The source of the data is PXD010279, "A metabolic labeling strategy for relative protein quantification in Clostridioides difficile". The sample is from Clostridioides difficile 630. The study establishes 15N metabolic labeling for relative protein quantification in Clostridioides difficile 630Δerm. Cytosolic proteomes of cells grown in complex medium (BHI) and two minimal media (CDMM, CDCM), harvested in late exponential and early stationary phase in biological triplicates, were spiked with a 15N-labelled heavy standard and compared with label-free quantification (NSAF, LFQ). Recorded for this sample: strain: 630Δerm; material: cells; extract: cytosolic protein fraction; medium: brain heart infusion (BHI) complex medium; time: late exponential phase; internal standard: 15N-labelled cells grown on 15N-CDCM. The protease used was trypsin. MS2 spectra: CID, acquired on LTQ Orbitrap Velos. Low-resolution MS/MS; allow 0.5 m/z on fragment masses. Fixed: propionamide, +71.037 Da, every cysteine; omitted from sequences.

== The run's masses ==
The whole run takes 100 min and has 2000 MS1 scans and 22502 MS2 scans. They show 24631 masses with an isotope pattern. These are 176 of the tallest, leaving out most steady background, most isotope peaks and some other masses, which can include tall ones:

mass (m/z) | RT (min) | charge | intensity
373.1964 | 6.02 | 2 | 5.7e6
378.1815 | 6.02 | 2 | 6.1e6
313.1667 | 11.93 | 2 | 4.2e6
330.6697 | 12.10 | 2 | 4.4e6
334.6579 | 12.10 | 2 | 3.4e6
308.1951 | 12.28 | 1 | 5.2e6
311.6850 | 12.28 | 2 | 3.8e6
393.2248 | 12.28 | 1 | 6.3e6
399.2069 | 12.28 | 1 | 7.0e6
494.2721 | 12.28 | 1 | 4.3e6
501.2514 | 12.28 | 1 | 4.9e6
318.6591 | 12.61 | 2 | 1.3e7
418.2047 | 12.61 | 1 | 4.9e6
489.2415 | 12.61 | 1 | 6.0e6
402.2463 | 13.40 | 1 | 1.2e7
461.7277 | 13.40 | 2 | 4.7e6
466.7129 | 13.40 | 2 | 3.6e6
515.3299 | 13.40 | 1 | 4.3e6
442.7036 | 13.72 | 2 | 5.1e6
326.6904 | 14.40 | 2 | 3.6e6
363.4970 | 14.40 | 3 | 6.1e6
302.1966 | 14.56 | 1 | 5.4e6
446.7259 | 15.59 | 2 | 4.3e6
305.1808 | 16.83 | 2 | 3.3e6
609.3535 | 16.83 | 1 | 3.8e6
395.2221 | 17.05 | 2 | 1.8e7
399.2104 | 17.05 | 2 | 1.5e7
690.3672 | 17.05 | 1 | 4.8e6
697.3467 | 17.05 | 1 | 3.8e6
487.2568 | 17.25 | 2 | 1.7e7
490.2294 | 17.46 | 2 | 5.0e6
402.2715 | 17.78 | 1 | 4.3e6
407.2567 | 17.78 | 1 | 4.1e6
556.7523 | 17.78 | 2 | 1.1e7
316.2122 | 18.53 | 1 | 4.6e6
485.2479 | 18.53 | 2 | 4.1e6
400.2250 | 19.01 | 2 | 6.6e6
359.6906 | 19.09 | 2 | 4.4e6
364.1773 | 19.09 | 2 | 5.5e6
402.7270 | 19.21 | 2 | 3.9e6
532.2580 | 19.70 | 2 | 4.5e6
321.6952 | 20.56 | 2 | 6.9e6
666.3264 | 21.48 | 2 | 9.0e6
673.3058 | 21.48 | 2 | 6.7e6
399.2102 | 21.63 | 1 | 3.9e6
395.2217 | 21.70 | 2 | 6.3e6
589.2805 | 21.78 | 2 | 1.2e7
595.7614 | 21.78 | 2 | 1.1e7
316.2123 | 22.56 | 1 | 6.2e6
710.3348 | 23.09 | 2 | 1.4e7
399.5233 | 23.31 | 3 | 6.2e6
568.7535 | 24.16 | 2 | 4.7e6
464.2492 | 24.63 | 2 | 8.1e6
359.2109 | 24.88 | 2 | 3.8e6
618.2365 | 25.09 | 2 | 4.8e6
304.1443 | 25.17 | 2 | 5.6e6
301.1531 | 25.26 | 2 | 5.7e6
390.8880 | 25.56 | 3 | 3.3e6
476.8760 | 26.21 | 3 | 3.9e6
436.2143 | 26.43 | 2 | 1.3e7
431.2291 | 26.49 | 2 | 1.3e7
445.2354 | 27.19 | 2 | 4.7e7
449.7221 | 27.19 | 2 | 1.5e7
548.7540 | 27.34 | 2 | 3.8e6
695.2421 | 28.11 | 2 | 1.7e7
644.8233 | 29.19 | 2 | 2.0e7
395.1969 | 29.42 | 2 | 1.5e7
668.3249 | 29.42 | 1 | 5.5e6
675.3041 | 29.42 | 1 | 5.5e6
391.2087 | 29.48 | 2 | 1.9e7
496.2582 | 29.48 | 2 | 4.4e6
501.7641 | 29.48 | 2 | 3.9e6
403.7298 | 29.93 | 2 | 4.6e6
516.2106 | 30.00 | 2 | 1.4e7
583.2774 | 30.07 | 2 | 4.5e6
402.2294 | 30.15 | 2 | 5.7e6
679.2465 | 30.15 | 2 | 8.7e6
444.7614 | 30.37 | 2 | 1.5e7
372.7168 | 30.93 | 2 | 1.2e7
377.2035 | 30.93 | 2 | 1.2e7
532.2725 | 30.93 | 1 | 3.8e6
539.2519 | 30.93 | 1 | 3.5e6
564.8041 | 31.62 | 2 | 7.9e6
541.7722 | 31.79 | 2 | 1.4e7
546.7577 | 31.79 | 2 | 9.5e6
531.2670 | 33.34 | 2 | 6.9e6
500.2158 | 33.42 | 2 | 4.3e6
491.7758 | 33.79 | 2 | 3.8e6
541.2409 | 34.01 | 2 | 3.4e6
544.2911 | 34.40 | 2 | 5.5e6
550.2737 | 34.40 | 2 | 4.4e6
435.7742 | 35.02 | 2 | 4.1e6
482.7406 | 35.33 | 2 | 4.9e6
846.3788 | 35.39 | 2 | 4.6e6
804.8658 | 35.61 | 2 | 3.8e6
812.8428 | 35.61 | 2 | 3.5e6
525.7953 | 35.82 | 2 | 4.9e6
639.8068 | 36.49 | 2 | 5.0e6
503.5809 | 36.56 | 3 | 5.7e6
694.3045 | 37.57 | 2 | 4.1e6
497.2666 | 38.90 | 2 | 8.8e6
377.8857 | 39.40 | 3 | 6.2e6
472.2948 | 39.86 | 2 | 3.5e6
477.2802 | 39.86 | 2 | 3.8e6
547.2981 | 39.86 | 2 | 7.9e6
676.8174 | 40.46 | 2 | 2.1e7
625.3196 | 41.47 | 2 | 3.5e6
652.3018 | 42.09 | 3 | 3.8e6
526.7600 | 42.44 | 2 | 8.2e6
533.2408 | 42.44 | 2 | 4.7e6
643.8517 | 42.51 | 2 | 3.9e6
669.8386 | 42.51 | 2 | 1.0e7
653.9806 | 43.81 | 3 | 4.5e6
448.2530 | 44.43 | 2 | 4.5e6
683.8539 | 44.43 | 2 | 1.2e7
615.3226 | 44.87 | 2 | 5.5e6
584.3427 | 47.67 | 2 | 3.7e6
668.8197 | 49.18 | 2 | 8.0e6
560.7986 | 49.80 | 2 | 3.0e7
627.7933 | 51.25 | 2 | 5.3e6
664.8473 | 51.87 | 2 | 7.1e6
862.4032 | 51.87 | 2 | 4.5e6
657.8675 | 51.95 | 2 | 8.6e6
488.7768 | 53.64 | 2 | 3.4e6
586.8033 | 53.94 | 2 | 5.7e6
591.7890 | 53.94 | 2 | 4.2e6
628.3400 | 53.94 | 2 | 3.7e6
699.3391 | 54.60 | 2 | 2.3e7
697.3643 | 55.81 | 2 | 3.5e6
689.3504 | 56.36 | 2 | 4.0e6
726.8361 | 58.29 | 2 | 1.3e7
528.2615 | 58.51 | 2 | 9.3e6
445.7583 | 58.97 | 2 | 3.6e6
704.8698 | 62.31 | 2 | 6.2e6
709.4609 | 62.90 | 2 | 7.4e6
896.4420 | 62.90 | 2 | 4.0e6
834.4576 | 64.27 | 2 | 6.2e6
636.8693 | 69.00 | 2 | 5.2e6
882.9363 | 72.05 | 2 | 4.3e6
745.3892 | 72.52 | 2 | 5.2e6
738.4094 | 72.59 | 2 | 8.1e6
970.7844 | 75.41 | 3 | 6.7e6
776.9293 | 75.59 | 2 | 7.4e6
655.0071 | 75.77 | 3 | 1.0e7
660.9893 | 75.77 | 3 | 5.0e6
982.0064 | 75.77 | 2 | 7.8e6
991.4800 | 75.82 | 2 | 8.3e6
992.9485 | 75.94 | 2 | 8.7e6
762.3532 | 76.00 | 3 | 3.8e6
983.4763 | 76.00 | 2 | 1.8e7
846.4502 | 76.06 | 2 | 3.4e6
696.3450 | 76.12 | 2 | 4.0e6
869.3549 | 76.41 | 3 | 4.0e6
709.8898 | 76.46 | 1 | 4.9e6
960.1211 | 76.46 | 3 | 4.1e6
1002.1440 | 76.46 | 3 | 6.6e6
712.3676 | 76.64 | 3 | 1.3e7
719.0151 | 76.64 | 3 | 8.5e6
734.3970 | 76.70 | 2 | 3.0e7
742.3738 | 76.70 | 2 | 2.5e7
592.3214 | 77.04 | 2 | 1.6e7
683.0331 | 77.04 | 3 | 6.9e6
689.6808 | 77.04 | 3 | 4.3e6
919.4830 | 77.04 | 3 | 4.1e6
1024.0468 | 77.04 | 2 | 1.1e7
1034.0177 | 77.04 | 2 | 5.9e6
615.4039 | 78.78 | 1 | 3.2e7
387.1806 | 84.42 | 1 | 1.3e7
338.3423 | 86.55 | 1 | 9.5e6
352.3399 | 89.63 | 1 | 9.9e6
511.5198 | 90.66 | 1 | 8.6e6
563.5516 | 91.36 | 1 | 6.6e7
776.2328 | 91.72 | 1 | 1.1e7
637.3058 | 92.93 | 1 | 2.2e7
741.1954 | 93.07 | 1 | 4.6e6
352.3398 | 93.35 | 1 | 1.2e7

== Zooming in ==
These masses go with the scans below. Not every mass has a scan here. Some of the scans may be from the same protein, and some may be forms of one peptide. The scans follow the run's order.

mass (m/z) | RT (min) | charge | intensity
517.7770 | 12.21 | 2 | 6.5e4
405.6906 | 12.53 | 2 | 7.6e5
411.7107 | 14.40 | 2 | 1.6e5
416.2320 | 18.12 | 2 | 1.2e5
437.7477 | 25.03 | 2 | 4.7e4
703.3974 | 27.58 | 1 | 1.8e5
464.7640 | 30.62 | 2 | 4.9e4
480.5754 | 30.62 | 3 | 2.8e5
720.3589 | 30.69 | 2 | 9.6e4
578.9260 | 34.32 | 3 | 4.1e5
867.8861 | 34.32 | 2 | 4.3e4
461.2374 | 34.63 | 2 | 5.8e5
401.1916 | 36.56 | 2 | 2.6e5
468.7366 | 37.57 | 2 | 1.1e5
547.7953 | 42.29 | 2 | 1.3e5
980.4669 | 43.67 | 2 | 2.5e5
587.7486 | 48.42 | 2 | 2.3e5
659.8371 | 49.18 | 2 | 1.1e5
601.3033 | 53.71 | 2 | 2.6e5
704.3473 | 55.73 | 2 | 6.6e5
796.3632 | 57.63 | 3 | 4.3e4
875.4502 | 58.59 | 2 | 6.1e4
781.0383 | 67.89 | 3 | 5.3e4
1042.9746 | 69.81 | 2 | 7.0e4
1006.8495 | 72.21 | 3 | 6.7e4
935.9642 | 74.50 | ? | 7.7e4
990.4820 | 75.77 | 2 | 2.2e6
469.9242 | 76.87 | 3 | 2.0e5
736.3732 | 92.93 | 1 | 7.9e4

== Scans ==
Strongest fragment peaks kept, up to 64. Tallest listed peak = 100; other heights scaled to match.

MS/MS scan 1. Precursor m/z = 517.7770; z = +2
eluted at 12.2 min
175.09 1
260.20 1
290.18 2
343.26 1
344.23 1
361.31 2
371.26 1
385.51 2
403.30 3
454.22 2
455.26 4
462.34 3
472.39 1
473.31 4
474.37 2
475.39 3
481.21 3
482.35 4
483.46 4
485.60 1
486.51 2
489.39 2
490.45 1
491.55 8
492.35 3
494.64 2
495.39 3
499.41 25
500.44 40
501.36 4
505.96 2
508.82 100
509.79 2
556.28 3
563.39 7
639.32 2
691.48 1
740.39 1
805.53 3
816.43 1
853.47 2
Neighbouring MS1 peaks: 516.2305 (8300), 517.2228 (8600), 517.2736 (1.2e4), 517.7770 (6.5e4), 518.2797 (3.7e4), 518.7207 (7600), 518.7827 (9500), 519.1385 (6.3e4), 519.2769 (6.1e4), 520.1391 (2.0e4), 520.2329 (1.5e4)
Marked peaks: parent-18^2+ (508.82), y5 (563.39), b4-17 (455.26), y4 (462.34), y7^2+ (403.30), b5-17 (556.28), y7 (805.53), y3 (361.31), b4-18 (454.22)
Best candidate: QTNQTTTIK (0.99)

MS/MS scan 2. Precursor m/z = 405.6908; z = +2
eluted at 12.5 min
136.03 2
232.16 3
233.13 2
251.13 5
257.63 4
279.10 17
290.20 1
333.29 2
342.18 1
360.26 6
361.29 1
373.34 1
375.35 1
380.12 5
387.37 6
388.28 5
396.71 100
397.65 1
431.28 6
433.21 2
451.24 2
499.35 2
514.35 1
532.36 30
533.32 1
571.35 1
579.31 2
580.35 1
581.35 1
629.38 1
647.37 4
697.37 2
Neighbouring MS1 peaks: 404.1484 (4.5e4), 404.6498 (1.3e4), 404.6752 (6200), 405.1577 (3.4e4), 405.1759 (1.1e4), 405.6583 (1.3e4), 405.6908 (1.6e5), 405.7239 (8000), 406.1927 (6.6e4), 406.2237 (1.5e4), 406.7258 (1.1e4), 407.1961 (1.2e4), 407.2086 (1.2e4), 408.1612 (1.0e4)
Marked peaks: parent-18^2+ (396.71), y5 (532.36), b2 (279.10), y4 (431.28), y3 (360.26), a2 (251.13), b3 (380.12), y6 (647.37), y2 (232.16), y3 isotope (361.29), y5 isotope (533.32)
Best candidate: YDTAQGR (0.99)

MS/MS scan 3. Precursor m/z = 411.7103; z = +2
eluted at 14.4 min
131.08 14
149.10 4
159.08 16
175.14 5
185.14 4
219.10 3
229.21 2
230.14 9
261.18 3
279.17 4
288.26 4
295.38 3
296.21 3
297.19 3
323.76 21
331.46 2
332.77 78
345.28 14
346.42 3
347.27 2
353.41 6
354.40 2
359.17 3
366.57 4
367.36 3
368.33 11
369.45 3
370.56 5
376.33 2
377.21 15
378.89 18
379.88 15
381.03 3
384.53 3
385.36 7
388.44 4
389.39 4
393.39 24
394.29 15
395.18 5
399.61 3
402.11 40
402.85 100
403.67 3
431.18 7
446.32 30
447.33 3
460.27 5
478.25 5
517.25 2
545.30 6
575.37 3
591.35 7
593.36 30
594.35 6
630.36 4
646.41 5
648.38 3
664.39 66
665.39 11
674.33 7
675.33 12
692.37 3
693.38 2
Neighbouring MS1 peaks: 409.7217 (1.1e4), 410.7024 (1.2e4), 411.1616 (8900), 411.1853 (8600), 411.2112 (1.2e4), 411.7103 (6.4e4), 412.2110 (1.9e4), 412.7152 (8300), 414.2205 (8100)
Marked peaks: parent-18^2+ (402.85), y6^2+ (332.77), y6 (664.39), y4 (446.32), y5 (593.36), y6-18^2+ (323.76), b2 (159.08), b4 (377.21), y3 (345.28), a2 (131.08), y7^2+ (368.33), y6 isotope (665.39), b3 (230.14), y5 isotope (594.35), y1 (175.14), b5 (478.25), b5-18 (460.27), y6-18 (646.41), b7-18 (630.36), y2 (288.26), y4 isotope (447.33), b4-18 (359.17), y5-18 (575.37), b7 (648.38), b6-18 (517.25)
Best candidate: SAAM[+15.9949]TGLR (0.99)

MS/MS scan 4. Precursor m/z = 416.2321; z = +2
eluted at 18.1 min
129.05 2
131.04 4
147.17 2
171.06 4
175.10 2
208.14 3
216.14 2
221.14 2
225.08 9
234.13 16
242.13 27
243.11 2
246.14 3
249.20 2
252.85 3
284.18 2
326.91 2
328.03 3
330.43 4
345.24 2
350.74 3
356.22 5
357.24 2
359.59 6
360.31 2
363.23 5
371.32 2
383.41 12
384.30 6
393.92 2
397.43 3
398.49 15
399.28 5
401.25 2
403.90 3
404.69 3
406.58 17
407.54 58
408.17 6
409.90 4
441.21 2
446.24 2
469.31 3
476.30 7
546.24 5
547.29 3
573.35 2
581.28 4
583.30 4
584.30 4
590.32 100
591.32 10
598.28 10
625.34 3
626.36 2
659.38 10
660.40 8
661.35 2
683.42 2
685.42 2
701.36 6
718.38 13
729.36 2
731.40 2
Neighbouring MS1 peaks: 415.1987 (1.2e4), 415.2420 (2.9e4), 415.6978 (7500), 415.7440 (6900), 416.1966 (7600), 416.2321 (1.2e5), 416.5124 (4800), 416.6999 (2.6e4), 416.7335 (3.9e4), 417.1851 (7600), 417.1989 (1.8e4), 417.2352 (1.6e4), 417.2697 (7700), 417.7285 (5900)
Marked peaks: y5 (590.32), parent-18^2+ (407.54), b2 (242.13), y2 (234.13), y6 (718.38), b5 (598.28), y5 isotope (591.32), b2-17 (225.08), y4 (476.30), y6-17 (701.36), y3 (363.23), b3 (356.22), b5-17 (581.28), b4 (469.31), y5-17 (573.35), y1 (147.17)
Best candidate: LQNLESK (0.99)

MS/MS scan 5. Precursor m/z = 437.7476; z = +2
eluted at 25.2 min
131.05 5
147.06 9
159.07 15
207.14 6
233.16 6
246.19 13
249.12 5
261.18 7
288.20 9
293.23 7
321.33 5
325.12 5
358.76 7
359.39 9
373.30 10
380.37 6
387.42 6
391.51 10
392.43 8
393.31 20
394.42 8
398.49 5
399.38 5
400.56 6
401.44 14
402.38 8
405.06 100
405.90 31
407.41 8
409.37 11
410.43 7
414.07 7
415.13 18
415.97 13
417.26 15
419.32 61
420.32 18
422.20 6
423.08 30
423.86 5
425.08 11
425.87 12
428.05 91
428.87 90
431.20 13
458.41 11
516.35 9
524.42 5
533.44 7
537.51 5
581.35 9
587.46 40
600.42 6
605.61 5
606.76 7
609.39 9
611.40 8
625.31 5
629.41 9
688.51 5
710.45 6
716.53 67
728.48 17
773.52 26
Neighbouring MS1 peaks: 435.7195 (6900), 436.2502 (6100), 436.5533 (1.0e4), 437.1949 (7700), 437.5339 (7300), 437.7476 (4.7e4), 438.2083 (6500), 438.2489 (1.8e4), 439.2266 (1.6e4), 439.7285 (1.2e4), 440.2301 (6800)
Marked peaks: y6 (716.53), y5 (587.46), y7 (773.52), b7 (728.48), b2 (159.07), b4 (417.26), y2 (246.19), y4 (458.41), b6 (629.41), b3 (288.20), y3 (359.39), y1 (147.06), b5 (516.35), b6-18 (611.40), y6^2+ (358.76), b7-18 (710.45), y7^2+ (387.42)
Best candidate: TGEEVIVK (0.99)

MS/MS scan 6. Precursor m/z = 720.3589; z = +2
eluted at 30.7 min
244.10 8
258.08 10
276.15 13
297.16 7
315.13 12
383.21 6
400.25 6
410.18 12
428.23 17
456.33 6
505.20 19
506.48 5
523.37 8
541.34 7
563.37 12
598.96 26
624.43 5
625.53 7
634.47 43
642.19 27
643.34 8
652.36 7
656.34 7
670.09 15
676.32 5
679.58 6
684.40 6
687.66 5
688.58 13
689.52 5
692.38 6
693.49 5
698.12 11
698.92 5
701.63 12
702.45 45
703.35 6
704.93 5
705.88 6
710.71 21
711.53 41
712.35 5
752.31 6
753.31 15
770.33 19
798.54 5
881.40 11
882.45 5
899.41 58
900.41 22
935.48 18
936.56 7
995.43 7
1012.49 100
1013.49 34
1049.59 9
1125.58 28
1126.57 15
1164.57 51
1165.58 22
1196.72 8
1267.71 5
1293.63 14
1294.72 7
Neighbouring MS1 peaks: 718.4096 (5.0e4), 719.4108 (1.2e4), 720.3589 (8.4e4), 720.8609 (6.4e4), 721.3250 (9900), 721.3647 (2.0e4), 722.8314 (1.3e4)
Marked peaks: y8 (1012.49), y7 (899.41), b11 (1164.57), y11^2+ (634.47), parent-18^2+ (711.53), y8 isotope (1013.49), y9 (1125.58), y5 (642.19), y10^2+ (598.96), y7 isotope (900.41), b11 isotope (1165.58), y6 (770.33), y4 (505.20), b9 (935.48), b5 (428.23), y12^2+ (670.09), y9 isotope (1126.57), y6-17 (753.31), b12 (1293.63), y2 (276.15), b5-18 (410.18), y9^2+ (563.37), b4 (315.13), y7-18 (881.40), y2-18 (258.08), b10 (1049.59), b3 (244.10), b6-18 (523.37), y10 (1196.72), y5 isotope (643.34), b12 isotope (1294.72), y8-17 (995.43), b9 isotope (936.56), b7-18 (652.36), b6 (541.34), b4-18 (297.16), y6-18 (752.31), a5 (400.25), y7-18 isotope (882.45), b8 (798.54), y11 (1267.71)
Best candidate: TAAAIIEQHNDEK (0.99)

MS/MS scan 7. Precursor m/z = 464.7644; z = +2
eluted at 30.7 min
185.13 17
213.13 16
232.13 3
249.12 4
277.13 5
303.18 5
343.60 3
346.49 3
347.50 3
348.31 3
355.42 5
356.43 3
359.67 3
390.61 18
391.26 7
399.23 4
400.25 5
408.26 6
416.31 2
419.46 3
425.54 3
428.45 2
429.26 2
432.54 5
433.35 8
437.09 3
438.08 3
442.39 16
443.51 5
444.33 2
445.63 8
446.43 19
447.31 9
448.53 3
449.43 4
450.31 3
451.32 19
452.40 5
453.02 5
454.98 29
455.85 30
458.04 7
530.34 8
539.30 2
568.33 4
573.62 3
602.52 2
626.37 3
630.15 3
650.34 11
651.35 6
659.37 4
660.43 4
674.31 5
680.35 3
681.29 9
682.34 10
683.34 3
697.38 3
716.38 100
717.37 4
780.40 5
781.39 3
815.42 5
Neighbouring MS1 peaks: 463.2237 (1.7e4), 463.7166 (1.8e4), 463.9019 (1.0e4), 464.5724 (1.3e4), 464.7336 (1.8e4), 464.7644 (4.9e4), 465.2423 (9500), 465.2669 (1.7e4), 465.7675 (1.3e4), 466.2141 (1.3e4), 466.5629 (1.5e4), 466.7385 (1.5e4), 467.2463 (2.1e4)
Marked peaks: y7 (716.38), parent-18^2+ (455.85), a2 (185.13), b2 (213.13), y5 (530.34), y3 (303.18), y8 (815.42), y6 (659.37), y7 isotope (717.37), b7-17 (680.35), b7 (697.38), y2 (232.13), b6 (626.37), y4 (416.31)
Best candidate: IVGENLAGR (0.99)

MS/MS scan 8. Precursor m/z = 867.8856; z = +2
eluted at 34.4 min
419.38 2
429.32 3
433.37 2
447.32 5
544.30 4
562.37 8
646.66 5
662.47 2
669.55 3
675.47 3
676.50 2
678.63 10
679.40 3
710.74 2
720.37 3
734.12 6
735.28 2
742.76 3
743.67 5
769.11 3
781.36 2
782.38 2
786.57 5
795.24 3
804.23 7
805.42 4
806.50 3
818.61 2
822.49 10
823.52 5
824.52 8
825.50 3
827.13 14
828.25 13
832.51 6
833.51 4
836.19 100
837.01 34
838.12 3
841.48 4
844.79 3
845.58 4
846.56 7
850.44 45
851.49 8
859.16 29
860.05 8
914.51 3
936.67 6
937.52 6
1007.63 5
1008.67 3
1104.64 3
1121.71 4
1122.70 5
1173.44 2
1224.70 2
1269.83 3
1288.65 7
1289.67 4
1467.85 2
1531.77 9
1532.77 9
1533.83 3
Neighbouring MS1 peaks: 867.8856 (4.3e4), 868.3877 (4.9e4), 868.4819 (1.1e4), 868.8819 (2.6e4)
Marked peaks: parent-18^2+ (859.16), y7 (822.49), y12^2+ (678.63), b13 isotope (1532.77), b13 (1531.77), y5 (562.37), b11 (1288.65), y8 (936.67), y7 isotope (823.52), y9 (1007.63), y4 (447.32), y10 (1121.71), y5-18 (544.30), b11 isotope (1289.67), y9 isotope (1008.67), y10-17 (1104.64), y4-18 (429.32), y6 (675.47), y13-17 (1467.85), b7-17 (782.38), b7-18 (781.36)
Best candidate: YSESM[+15.9949]NANFIDKDGK (0.99)

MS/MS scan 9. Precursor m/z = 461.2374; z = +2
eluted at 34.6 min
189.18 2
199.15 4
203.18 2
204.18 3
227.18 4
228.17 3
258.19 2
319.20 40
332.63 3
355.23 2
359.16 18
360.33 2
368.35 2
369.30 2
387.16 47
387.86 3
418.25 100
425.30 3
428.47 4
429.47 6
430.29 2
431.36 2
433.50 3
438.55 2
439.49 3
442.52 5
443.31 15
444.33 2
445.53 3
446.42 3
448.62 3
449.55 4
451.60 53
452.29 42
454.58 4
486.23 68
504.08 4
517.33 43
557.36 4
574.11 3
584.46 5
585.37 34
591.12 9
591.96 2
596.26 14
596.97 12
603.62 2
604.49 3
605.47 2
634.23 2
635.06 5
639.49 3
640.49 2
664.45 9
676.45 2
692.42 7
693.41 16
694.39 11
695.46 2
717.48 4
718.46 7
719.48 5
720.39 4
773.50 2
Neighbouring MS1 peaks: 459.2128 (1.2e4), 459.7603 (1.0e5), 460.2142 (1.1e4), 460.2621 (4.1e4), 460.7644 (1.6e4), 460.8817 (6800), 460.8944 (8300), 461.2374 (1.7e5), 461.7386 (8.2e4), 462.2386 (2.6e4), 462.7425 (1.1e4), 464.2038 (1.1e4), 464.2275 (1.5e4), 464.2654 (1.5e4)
Marked peaks: y4 (418.25), b5-18 (486.23), b4-18 (387.16), y5 (517.33), parent-18^2+ (452.29), y3 (319.20), b6-18 (585.37), y6 (664.45), y2 (204.18), b3 (258.19)
Best candidate: EGAFVVN[+0.9840]GK (0.90)

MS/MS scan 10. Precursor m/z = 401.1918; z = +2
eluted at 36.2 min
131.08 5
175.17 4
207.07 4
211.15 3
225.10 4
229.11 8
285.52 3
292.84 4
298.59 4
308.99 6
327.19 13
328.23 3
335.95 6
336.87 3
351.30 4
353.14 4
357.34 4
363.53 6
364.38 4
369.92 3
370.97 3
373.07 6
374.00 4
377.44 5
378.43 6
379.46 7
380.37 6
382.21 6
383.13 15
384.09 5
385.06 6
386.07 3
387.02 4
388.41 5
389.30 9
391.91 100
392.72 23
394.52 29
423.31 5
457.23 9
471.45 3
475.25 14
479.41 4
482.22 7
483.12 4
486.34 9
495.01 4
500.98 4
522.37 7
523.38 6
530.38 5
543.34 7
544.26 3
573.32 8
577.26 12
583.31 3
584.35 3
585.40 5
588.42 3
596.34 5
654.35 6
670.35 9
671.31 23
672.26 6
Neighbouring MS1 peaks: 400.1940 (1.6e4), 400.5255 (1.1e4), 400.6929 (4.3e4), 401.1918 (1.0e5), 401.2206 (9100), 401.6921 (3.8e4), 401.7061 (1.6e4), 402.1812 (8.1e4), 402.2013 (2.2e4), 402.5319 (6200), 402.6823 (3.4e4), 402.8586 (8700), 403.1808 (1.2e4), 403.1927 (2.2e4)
Marked peaks: none
Best candidate: unidentified

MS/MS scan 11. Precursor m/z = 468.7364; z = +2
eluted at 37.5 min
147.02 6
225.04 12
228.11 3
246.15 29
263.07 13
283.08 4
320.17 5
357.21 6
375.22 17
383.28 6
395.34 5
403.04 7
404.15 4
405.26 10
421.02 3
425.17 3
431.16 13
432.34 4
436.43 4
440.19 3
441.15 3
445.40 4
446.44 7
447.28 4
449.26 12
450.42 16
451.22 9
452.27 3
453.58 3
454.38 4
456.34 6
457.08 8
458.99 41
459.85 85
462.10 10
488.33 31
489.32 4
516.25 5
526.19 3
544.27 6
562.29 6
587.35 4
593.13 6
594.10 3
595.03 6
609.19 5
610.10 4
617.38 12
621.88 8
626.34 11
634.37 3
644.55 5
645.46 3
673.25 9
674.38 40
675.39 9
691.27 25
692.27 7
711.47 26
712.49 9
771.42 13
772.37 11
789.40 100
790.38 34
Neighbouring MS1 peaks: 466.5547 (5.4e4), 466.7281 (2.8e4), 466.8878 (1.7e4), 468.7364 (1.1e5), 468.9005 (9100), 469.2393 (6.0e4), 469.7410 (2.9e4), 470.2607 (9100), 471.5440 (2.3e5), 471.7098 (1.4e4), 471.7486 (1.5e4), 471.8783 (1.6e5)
Marked peaks: y7 (789.40), parent-18^2+ (459.85), y6 (674.38), y4 (488.33), y2 (246.15), b6 (691.27), y3 (375.22), b2 (263.07), y7-18 (771.42), b4-18 (431.16), b4 (449.26), y5 (617.38), y6 isotope (675.39), b6-18 (673.25), b6 isotope (692.27), y3-18 (357.21), b5-18 (544.27), b5 (562.29), b3 (320.17), y4 isotope (489.32), b4-18 isotope (432.34)
Best candidate: FN[+0.9840]GEIEVK (0.99)

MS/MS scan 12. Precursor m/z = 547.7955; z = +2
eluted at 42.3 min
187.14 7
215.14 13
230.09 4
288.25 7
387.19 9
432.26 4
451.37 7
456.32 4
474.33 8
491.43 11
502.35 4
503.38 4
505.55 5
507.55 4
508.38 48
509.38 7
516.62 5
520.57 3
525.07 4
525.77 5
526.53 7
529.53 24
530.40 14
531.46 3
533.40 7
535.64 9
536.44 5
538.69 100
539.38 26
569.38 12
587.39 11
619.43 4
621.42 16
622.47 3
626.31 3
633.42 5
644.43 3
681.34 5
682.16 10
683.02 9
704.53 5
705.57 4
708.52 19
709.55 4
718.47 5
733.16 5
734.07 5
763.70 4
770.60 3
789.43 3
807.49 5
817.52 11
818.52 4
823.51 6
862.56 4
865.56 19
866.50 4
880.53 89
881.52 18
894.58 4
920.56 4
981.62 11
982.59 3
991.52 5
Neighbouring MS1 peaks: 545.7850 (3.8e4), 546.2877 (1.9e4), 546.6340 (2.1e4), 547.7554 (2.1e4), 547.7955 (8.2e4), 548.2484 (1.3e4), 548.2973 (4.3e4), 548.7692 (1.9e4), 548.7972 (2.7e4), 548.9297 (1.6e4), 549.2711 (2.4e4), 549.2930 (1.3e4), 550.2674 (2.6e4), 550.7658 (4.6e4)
Marked peaks: parent-18^2+ (538.69), y8 (880.53), y4 (508.38), y6 (708.52), y8 isotope (881.52), y5 (621.42), b2 (215.14), b6-18 (569.38), y9 (981.62), b6 (587.39), y9^2+ or y4-17 (491.43), b4 (387.19), b5 (474.33), y2 (288.25), y3 (451.37), a2 (187.14), y4 isotope (509.38), y7 (823.51), b8 (807.49), y8-18 (862.56), y6 isotope (709.55), b9 (920.56), b5-18 (456.32), b7-18 (626.31), y9 isotope (982.59), b8-18 (789.43), y5 isotope (622.47), b7 (644.43)
Best candidate: LTGDSIGYIR (0.99)

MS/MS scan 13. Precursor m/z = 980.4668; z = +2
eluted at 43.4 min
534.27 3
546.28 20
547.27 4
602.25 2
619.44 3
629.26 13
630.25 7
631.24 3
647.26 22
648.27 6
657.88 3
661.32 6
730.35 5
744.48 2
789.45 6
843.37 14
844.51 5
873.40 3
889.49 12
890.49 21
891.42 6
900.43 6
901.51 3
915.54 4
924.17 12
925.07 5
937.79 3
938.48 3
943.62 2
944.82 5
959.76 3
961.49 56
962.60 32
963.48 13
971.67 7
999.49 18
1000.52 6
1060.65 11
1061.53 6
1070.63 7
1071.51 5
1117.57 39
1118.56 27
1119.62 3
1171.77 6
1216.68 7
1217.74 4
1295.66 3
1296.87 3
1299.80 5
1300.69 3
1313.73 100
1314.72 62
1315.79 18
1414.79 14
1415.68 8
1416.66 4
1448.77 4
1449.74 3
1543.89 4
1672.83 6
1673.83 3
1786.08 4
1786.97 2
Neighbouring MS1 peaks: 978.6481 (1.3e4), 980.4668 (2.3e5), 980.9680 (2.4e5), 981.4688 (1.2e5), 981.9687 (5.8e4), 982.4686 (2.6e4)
Marked peaks: none
Best candidate: unidentified

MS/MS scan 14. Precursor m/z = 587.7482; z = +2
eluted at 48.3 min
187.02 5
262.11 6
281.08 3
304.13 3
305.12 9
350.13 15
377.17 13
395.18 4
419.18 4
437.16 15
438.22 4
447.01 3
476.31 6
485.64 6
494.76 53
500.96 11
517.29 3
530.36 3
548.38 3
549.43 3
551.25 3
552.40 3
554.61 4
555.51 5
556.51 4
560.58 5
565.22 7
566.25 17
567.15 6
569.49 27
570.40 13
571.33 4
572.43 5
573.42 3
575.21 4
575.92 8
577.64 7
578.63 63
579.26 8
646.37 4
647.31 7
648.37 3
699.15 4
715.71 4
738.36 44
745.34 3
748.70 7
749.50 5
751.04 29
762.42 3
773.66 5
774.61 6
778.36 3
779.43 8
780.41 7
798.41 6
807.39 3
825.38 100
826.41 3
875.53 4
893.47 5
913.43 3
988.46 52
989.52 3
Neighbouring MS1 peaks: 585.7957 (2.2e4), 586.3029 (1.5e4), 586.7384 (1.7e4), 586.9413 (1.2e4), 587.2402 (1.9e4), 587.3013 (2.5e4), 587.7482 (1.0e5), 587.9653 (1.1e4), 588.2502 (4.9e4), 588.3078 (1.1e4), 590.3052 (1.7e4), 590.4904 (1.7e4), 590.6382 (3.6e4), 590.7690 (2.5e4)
Marked peaks: y7 (825.38), parent-18^2+ (578.63), y8^2+ (494.76), y8 (988.46), y6 (738.36), b5-18 (566.25), b3 (350.13), b4 (437.16), y3 (377.17), b7 (798.41), y2 (262.11), y4 (476.31), b5-18 isotope (567.15), b2 (187.02), b4-18 (419.18), b4 isotope (438.22), b8 (913.43), y7-18 (807.39), y7 isotope (826.41), y8 isotope (989.52)
Best candidate: DAYSFDVDDK (0.99)

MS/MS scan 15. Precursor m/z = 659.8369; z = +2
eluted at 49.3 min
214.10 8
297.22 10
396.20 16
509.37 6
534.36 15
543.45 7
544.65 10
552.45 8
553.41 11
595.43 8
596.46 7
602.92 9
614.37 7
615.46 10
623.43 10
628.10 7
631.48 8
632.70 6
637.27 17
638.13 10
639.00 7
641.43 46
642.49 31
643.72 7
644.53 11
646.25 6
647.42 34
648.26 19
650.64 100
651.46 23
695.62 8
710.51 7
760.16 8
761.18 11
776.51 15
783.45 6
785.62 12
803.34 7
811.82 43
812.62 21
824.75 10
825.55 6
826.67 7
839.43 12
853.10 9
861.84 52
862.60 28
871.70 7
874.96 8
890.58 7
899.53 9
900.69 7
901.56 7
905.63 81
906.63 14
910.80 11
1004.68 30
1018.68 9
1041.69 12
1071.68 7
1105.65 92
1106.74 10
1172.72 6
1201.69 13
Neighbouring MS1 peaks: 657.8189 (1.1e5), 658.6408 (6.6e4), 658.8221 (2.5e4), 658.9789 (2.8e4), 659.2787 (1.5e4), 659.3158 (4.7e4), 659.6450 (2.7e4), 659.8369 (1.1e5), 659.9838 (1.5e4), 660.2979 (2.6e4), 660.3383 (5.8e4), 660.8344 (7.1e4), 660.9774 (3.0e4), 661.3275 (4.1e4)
Marked peaks: parent-18^2+ (650.64), y10 (1105.65), y8 (905.63), y6 (647.42), y9 (1004.68), y6 isotope (648.26), b4-18 (396.20), y5 (534.36), y7 (776.51), y8 isotope (906.63), b7 (785.62), b10 (1041.69), y10^2+ (553.41), y10 isotope (1106.74), b3-18 (297.22), y11^2+ (602.92), b8 (899.53), b2 (214.10), b5 (543.45), b11 (1172.72)
Best candidate: NVTVEEINAAMK (0.99)

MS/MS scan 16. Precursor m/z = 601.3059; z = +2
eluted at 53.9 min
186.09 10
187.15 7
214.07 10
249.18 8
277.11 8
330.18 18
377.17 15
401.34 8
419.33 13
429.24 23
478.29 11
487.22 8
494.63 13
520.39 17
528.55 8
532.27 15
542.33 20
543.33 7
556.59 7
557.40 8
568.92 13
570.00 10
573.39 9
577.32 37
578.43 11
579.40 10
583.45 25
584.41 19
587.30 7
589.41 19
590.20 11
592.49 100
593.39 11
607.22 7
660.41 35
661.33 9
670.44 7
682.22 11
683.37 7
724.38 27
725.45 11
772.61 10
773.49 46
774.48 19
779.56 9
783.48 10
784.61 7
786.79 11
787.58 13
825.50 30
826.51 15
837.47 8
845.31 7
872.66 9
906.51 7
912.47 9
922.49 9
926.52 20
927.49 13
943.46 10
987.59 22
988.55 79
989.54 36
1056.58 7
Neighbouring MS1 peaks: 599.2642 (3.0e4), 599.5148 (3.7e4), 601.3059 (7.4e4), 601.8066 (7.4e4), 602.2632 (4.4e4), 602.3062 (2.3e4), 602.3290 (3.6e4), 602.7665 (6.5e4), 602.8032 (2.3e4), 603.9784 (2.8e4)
Marked peaks: parent-18^2+ (592.49), y6 (773.49), y5 (660.41), b4 (429.24), y8 (987.59), b5 (542.33), y6 isotope (774.48), b3 (330.18), y4 (532.27), y3 (419.33), b7 (783.48), y5 isotope (661.33), y7 (872.66), b8 (912.47), b6 (670.44), b5 isotope (543.33)
Best candidate: DVDVIQLEDR (0.99)

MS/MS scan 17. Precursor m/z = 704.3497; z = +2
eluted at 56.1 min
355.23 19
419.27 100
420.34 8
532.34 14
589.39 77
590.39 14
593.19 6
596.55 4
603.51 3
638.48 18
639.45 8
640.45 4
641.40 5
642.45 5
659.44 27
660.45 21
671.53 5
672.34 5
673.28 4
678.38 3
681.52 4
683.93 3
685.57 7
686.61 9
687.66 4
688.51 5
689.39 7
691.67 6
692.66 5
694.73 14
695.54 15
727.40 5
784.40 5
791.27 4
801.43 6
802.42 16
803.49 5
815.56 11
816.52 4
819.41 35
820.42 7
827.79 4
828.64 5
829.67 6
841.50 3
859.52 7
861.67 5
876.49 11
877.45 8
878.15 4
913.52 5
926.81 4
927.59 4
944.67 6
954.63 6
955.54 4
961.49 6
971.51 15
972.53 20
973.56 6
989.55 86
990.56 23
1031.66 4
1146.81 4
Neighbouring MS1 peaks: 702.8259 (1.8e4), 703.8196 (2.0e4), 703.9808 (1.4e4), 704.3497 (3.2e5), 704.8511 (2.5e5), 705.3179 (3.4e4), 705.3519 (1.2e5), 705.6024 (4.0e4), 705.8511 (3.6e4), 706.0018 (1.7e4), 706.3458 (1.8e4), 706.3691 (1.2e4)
Marked peaks: y3 (419.27), b9 (989.55), y5 (589.39), b7 (819.41), b9 isotope (990.56), b9-17 (972.53), b7-17 (802.42), b9-18 (971.51), parent-18^2+ (695.54), y5 isotope (590.39), y4 (532.34), b8 (876.49), y7 (815.56), y3 isotope (420.34), b8 isotope (877.45), b6-17 (689.39), b8-17 (859.52), b7 isotope (820.42), y8 (944.67), b7-18 (801.43), b9-17 isotope (973.56), b5 (593.19), b7-17 isotope (803.49), y8-17 (927.59), y9 (1031.66), y7 isotope (816.52), a6 (678.38)
Best candidate: FNDSELIGIPM[+15.9949]R (0.99)

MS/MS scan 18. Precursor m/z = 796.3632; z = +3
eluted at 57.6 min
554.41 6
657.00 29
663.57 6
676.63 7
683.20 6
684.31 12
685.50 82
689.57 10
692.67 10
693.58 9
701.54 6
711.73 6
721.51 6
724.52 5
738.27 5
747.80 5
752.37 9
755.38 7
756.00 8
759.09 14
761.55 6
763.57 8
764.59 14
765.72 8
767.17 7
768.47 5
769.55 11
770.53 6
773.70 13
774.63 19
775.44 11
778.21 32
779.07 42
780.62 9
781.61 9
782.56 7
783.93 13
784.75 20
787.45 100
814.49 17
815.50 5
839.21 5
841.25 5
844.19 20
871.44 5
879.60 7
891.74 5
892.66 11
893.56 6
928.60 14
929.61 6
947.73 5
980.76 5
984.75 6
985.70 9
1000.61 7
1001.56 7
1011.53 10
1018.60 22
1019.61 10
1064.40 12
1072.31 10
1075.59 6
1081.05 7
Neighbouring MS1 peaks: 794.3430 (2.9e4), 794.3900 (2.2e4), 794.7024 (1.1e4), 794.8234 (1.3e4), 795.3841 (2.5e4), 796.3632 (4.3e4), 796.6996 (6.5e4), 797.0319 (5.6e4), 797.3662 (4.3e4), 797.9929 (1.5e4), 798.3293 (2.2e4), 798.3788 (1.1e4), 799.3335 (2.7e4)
Marked peaks: y15^2+ (787.45), y13^2+ (685.50), y12^2+ (657.00), b10 (1018.60), y16^2+ (844.19), b8 (814.49), y14^2+ (759.09), b7-17 (684.31), y9 (1011.53), b10 isotope (1019.61), b10-17 (1001.56), y17^2+ (879.60), b10-18 (1000.61), y21^2+ (1081.05), b11 (1075.59), b7 (701.54), b9 (871.44), b8 isotope (815.50)
Best candidate: LLNSSDAIGFGPGM[+15.9949]GDNSQTFDK (0.90)

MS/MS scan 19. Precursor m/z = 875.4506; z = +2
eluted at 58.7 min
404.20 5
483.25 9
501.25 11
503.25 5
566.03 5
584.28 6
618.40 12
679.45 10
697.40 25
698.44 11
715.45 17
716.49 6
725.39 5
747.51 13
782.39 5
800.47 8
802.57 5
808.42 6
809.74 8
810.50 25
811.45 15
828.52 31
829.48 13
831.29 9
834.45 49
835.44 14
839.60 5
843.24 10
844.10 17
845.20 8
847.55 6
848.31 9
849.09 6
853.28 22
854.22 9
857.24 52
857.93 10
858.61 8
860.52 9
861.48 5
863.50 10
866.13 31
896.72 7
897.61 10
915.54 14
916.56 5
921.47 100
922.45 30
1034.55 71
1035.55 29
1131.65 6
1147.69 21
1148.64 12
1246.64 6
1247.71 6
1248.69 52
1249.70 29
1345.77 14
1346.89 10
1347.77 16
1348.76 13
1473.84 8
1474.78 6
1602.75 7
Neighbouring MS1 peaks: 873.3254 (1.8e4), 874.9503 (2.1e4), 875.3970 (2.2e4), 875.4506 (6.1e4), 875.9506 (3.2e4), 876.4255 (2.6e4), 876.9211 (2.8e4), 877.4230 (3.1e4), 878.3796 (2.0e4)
Marked peaks: y8 (921.47), y9 (1034.55), y11 (1248.69), y7 (834.45), b9 (828.52), parent-18^2+ (866.13), y8 isotope (922.45), y9 isotope (1035.55), y11 isotope (1249.70), b9-18 (810.50), b8-18 (697.40), y10 (1147.69), b8 (715.45), y12 (1347.77), b9-18 isotope (811.45), b14 (1345.77), y7 isotope (835.44), b10 (915.54), y12 isotope (1348.76), b9 isotope (829.48), y6 (747.51), y10 isotope (1148.64), y5 (618.40), b8-18 isotope (698.44), b6 (501.25), b14 isotope (1346.89), b10-18 (897.61), b6-18 (483.25), b15 (1473.84), a9 (800.47), b16 (1602.75), b7-18 (584.28), b13 (1246.64), b12 (1131.65), b8 isotope (716.49), b15 isotope (1474.78), y3 (404.20), b10 isotope (916.56), y4 (503.25)
Best candidate: SGSGLVTLISSEDVQEK at M+1 (0.99)

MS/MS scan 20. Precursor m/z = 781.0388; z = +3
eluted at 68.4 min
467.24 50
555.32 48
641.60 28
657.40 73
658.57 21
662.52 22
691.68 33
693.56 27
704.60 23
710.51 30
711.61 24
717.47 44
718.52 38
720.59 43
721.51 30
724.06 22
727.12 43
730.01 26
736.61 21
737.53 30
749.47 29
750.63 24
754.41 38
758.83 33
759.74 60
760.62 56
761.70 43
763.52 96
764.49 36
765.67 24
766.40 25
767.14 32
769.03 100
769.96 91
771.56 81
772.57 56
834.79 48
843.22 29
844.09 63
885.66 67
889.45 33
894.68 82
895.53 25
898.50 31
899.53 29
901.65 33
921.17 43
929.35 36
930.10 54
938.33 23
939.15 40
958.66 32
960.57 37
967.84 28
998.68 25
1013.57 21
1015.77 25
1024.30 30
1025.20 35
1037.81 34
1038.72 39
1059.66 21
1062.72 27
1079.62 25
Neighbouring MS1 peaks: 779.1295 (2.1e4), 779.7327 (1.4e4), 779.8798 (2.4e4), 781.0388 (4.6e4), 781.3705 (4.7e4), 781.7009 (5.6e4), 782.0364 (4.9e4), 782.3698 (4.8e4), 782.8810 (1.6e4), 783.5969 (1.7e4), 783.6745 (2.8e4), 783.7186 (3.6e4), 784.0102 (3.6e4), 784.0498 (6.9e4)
Marked peaks: b12^2+ (727.12), y9 (960.57), b11^2+ (691.68), y8 (889.45), y17^2+ (967.84), b18^2+ (1062.72), y6 (662.52), y10 (1059.66)
Best candidate: M[+15.9949]MEQQDKFEVVAINDLTDAK (0.50); or MM[+15.9949]EQQDKFEVVAINDLTDAK (0.40)
Too few site-determining ions to place the modification firmly.

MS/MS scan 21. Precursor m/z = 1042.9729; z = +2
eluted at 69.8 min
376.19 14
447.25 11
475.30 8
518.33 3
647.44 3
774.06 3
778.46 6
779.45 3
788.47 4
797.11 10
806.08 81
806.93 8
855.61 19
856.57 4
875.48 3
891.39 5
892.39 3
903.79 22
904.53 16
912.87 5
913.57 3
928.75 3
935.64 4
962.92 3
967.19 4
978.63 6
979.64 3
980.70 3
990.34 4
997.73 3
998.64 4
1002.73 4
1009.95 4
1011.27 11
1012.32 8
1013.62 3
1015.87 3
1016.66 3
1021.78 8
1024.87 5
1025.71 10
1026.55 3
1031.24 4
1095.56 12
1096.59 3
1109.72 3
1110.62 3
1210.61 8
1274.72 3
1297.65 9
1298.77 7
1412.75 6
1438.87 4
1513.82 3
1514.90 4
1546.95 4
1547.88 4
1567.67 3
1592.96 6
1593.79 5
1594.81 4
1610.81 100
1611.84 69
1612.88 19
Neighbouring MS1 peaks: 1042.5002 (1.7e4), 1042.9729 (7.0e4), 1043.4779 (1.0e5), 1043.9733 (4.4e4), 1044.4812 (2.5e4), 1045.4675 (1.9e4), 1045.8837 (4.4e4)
Marked peaks: y14 (1610.81), y14^2+ (806.08), y14 isotope (1611.84), y15^2+ (855.61), b3 (376.19), y9 (1095.56), a4 (447.25), y14-18^2+ (797.11), y11 (1297.65), b4 (475.30), y10 (1210.61), y11 isotope (1298.77), y6 (778.46), y12 (1412.75), y7 (891.39), b7 (788.47), b14 (1567.67), y5 (647.44), y9 isotope (1096.59), y4 (518.33), b8 (875.48), y13 (1513.82), y7 isotope (892.39), y6 isotope (779.45)
Best candidate: FIDVPTDSDGM[+15.9949]IMEELEK (0.98)

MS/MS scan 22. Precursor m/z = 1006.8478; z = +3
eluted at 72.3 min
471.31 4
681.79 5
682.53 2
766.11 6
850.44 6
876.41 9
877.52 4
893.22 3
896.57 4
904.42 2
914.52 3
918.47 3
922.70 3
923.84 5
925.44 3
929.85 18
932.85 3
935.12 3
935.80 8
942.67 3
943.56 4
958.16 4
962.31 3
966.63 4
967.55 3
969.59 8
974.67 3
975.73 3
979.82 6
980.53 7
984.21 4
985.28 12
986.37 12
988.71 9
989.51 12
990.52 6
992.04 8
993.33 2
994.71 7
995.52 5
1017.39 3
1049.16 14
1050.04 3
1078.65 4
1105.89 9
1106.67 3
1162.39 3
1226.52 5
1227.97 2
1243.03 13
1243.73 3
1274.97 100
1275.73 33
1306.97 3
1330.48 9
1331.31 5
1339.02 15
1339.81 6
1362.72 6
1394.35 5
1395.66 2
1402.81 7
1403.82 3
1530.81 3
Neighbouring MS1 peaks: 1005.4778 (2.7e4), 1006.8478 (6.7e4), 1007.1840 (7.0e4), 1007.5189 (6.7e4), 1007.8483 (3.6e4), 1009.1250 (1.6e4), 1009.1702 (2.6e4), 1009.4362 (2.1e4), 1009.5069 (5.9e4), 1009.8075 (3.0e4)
Marked peaks: y23^2+ (1274.97), y25-18^3+ or y25-17^3+ (929.85), y24^2+ (1339.02), y19^2+ (1049.16), b19-18^2+ (989.51), y20^2+ (1105.89), y24-17^2+ (1330.48), y7 (876.41), y25^2+ (1402.81), y13^2+ (766.11), y11 (1362.72), b4 (471.31), y16^2+ (896.57), y13 (1530.81)
Best candidate: LTQQPQIISFAGGM[+15.9949]PAPELFPVEEM[+15.9949]KK (0.90)

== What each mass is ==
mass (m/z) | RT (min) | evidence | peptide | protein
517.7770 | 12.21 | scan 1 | QTNQTTTIK | Penicillin-binding protein 1A (Q189X7)
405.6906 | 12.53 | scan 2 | YDTAQGR | gapA
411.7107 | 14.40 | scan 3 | SAAM[+15.9949]TGLR | aspC
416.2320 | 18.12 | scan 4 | LQNLESK | rny
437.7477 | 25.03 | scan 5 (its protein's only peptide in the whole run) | TGEEVIVK | Ubiquinone biosynthesis protein (Q183I3) (rests on one peptide)
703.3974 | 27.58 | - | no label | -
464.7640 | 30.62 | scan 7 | IVGENLAGR | Coenzyme A disulfide reductase (Q182M6)
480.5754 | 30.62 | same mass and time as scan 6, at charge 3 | TAAAIIEQHNDEK | proS1
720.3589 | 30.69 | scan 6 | TAAAIIEQHNDEK | proS1
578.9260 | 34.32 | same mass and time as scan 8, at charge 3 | YSESM[+15.9949]NANFIDKDGK | proS1
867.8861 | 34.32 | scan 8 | YSESM[+15.9949]NANFIDKDGK | proS1
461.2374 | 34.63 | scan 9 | EGAFVVN[+0.9840]GK | gapA
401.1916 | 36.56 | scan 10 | no label | -
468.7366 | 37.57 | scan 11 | FN[+0.9840]GEIEVK | gapA
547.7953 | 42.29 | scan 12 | LTGDSIGYIR | nnrD
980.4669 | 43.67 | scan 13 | no label | -
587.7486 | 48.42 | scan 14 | DAYSFDVDDK | proS1
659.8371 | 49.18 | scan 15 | NVTVEEINAAMK | gapA
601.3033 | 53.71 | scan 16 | DVDVIQLEDR | Coenzyme A disulfide reductase (Q182M6)
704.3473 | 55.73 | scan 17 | FNDSELIGIPM[+15.9949]R | proS1
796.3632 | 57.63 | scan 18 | LLNSSDAIGFGPGM[+15.9949]GDNSQTFDK | nnrD
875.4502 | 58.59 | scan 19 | SGSGLVTLISSEDVQEK at M+1 | nnrD
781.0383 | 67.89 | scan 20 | M[+15.9949]MEQQDKFEVVAINDLTDAK (site uncertain) | gapA
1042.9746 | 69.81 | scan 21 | FIDVPTDSDGM[+15.9949]IMEELEK | Aminotransferase (Q181R8)
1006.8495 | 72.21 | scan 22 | LTQQPQIISFAGGM[+15.9949]PAPELFPVEEM[+15.9949]KK | Aminotransferase (Q181R8)
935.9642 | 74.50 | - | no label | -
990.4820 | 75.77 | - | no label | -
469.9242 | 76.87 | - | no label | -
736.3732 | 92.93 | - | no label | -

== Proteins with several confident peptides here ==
- Scans 2, 9, 11, 15 and 20: 5 peptides of Glyceraldehyde-3-phosphate dehydrogenase (gapA, Q181T9). These scans cover residues 20-39, 47-70 and 252-263 of its 335 residues.
- Scans 6, 8, 14 and 17: 4 peptides of Proline--tRNA ligase 1 (proS1, Q18CD2). These scans cover residues 159-168, 416-430, 446-458 and 514-525 of its 571 residues.
- Scans 7 and 16: 2 peptides of Coenzyme A disulfide reductase (CD630_25400, Q182M6). These scans cover residues 174-183 and 309-317 of its 444 residues.
- Scans 12, 18 and 19: 3 peptides of Bifunctional NAD(P)H-hydrate repair enzyme (nnrD, Q18A74). These scans cover residues 300-316, 337-359 and 407-416 of its 526 residues.
- Scans 21 and 22: 2 peptides of Aminotransferase (CD630_36640, Q181R8). These scans cover residues 23-49 and 140-157 of its 398 residues.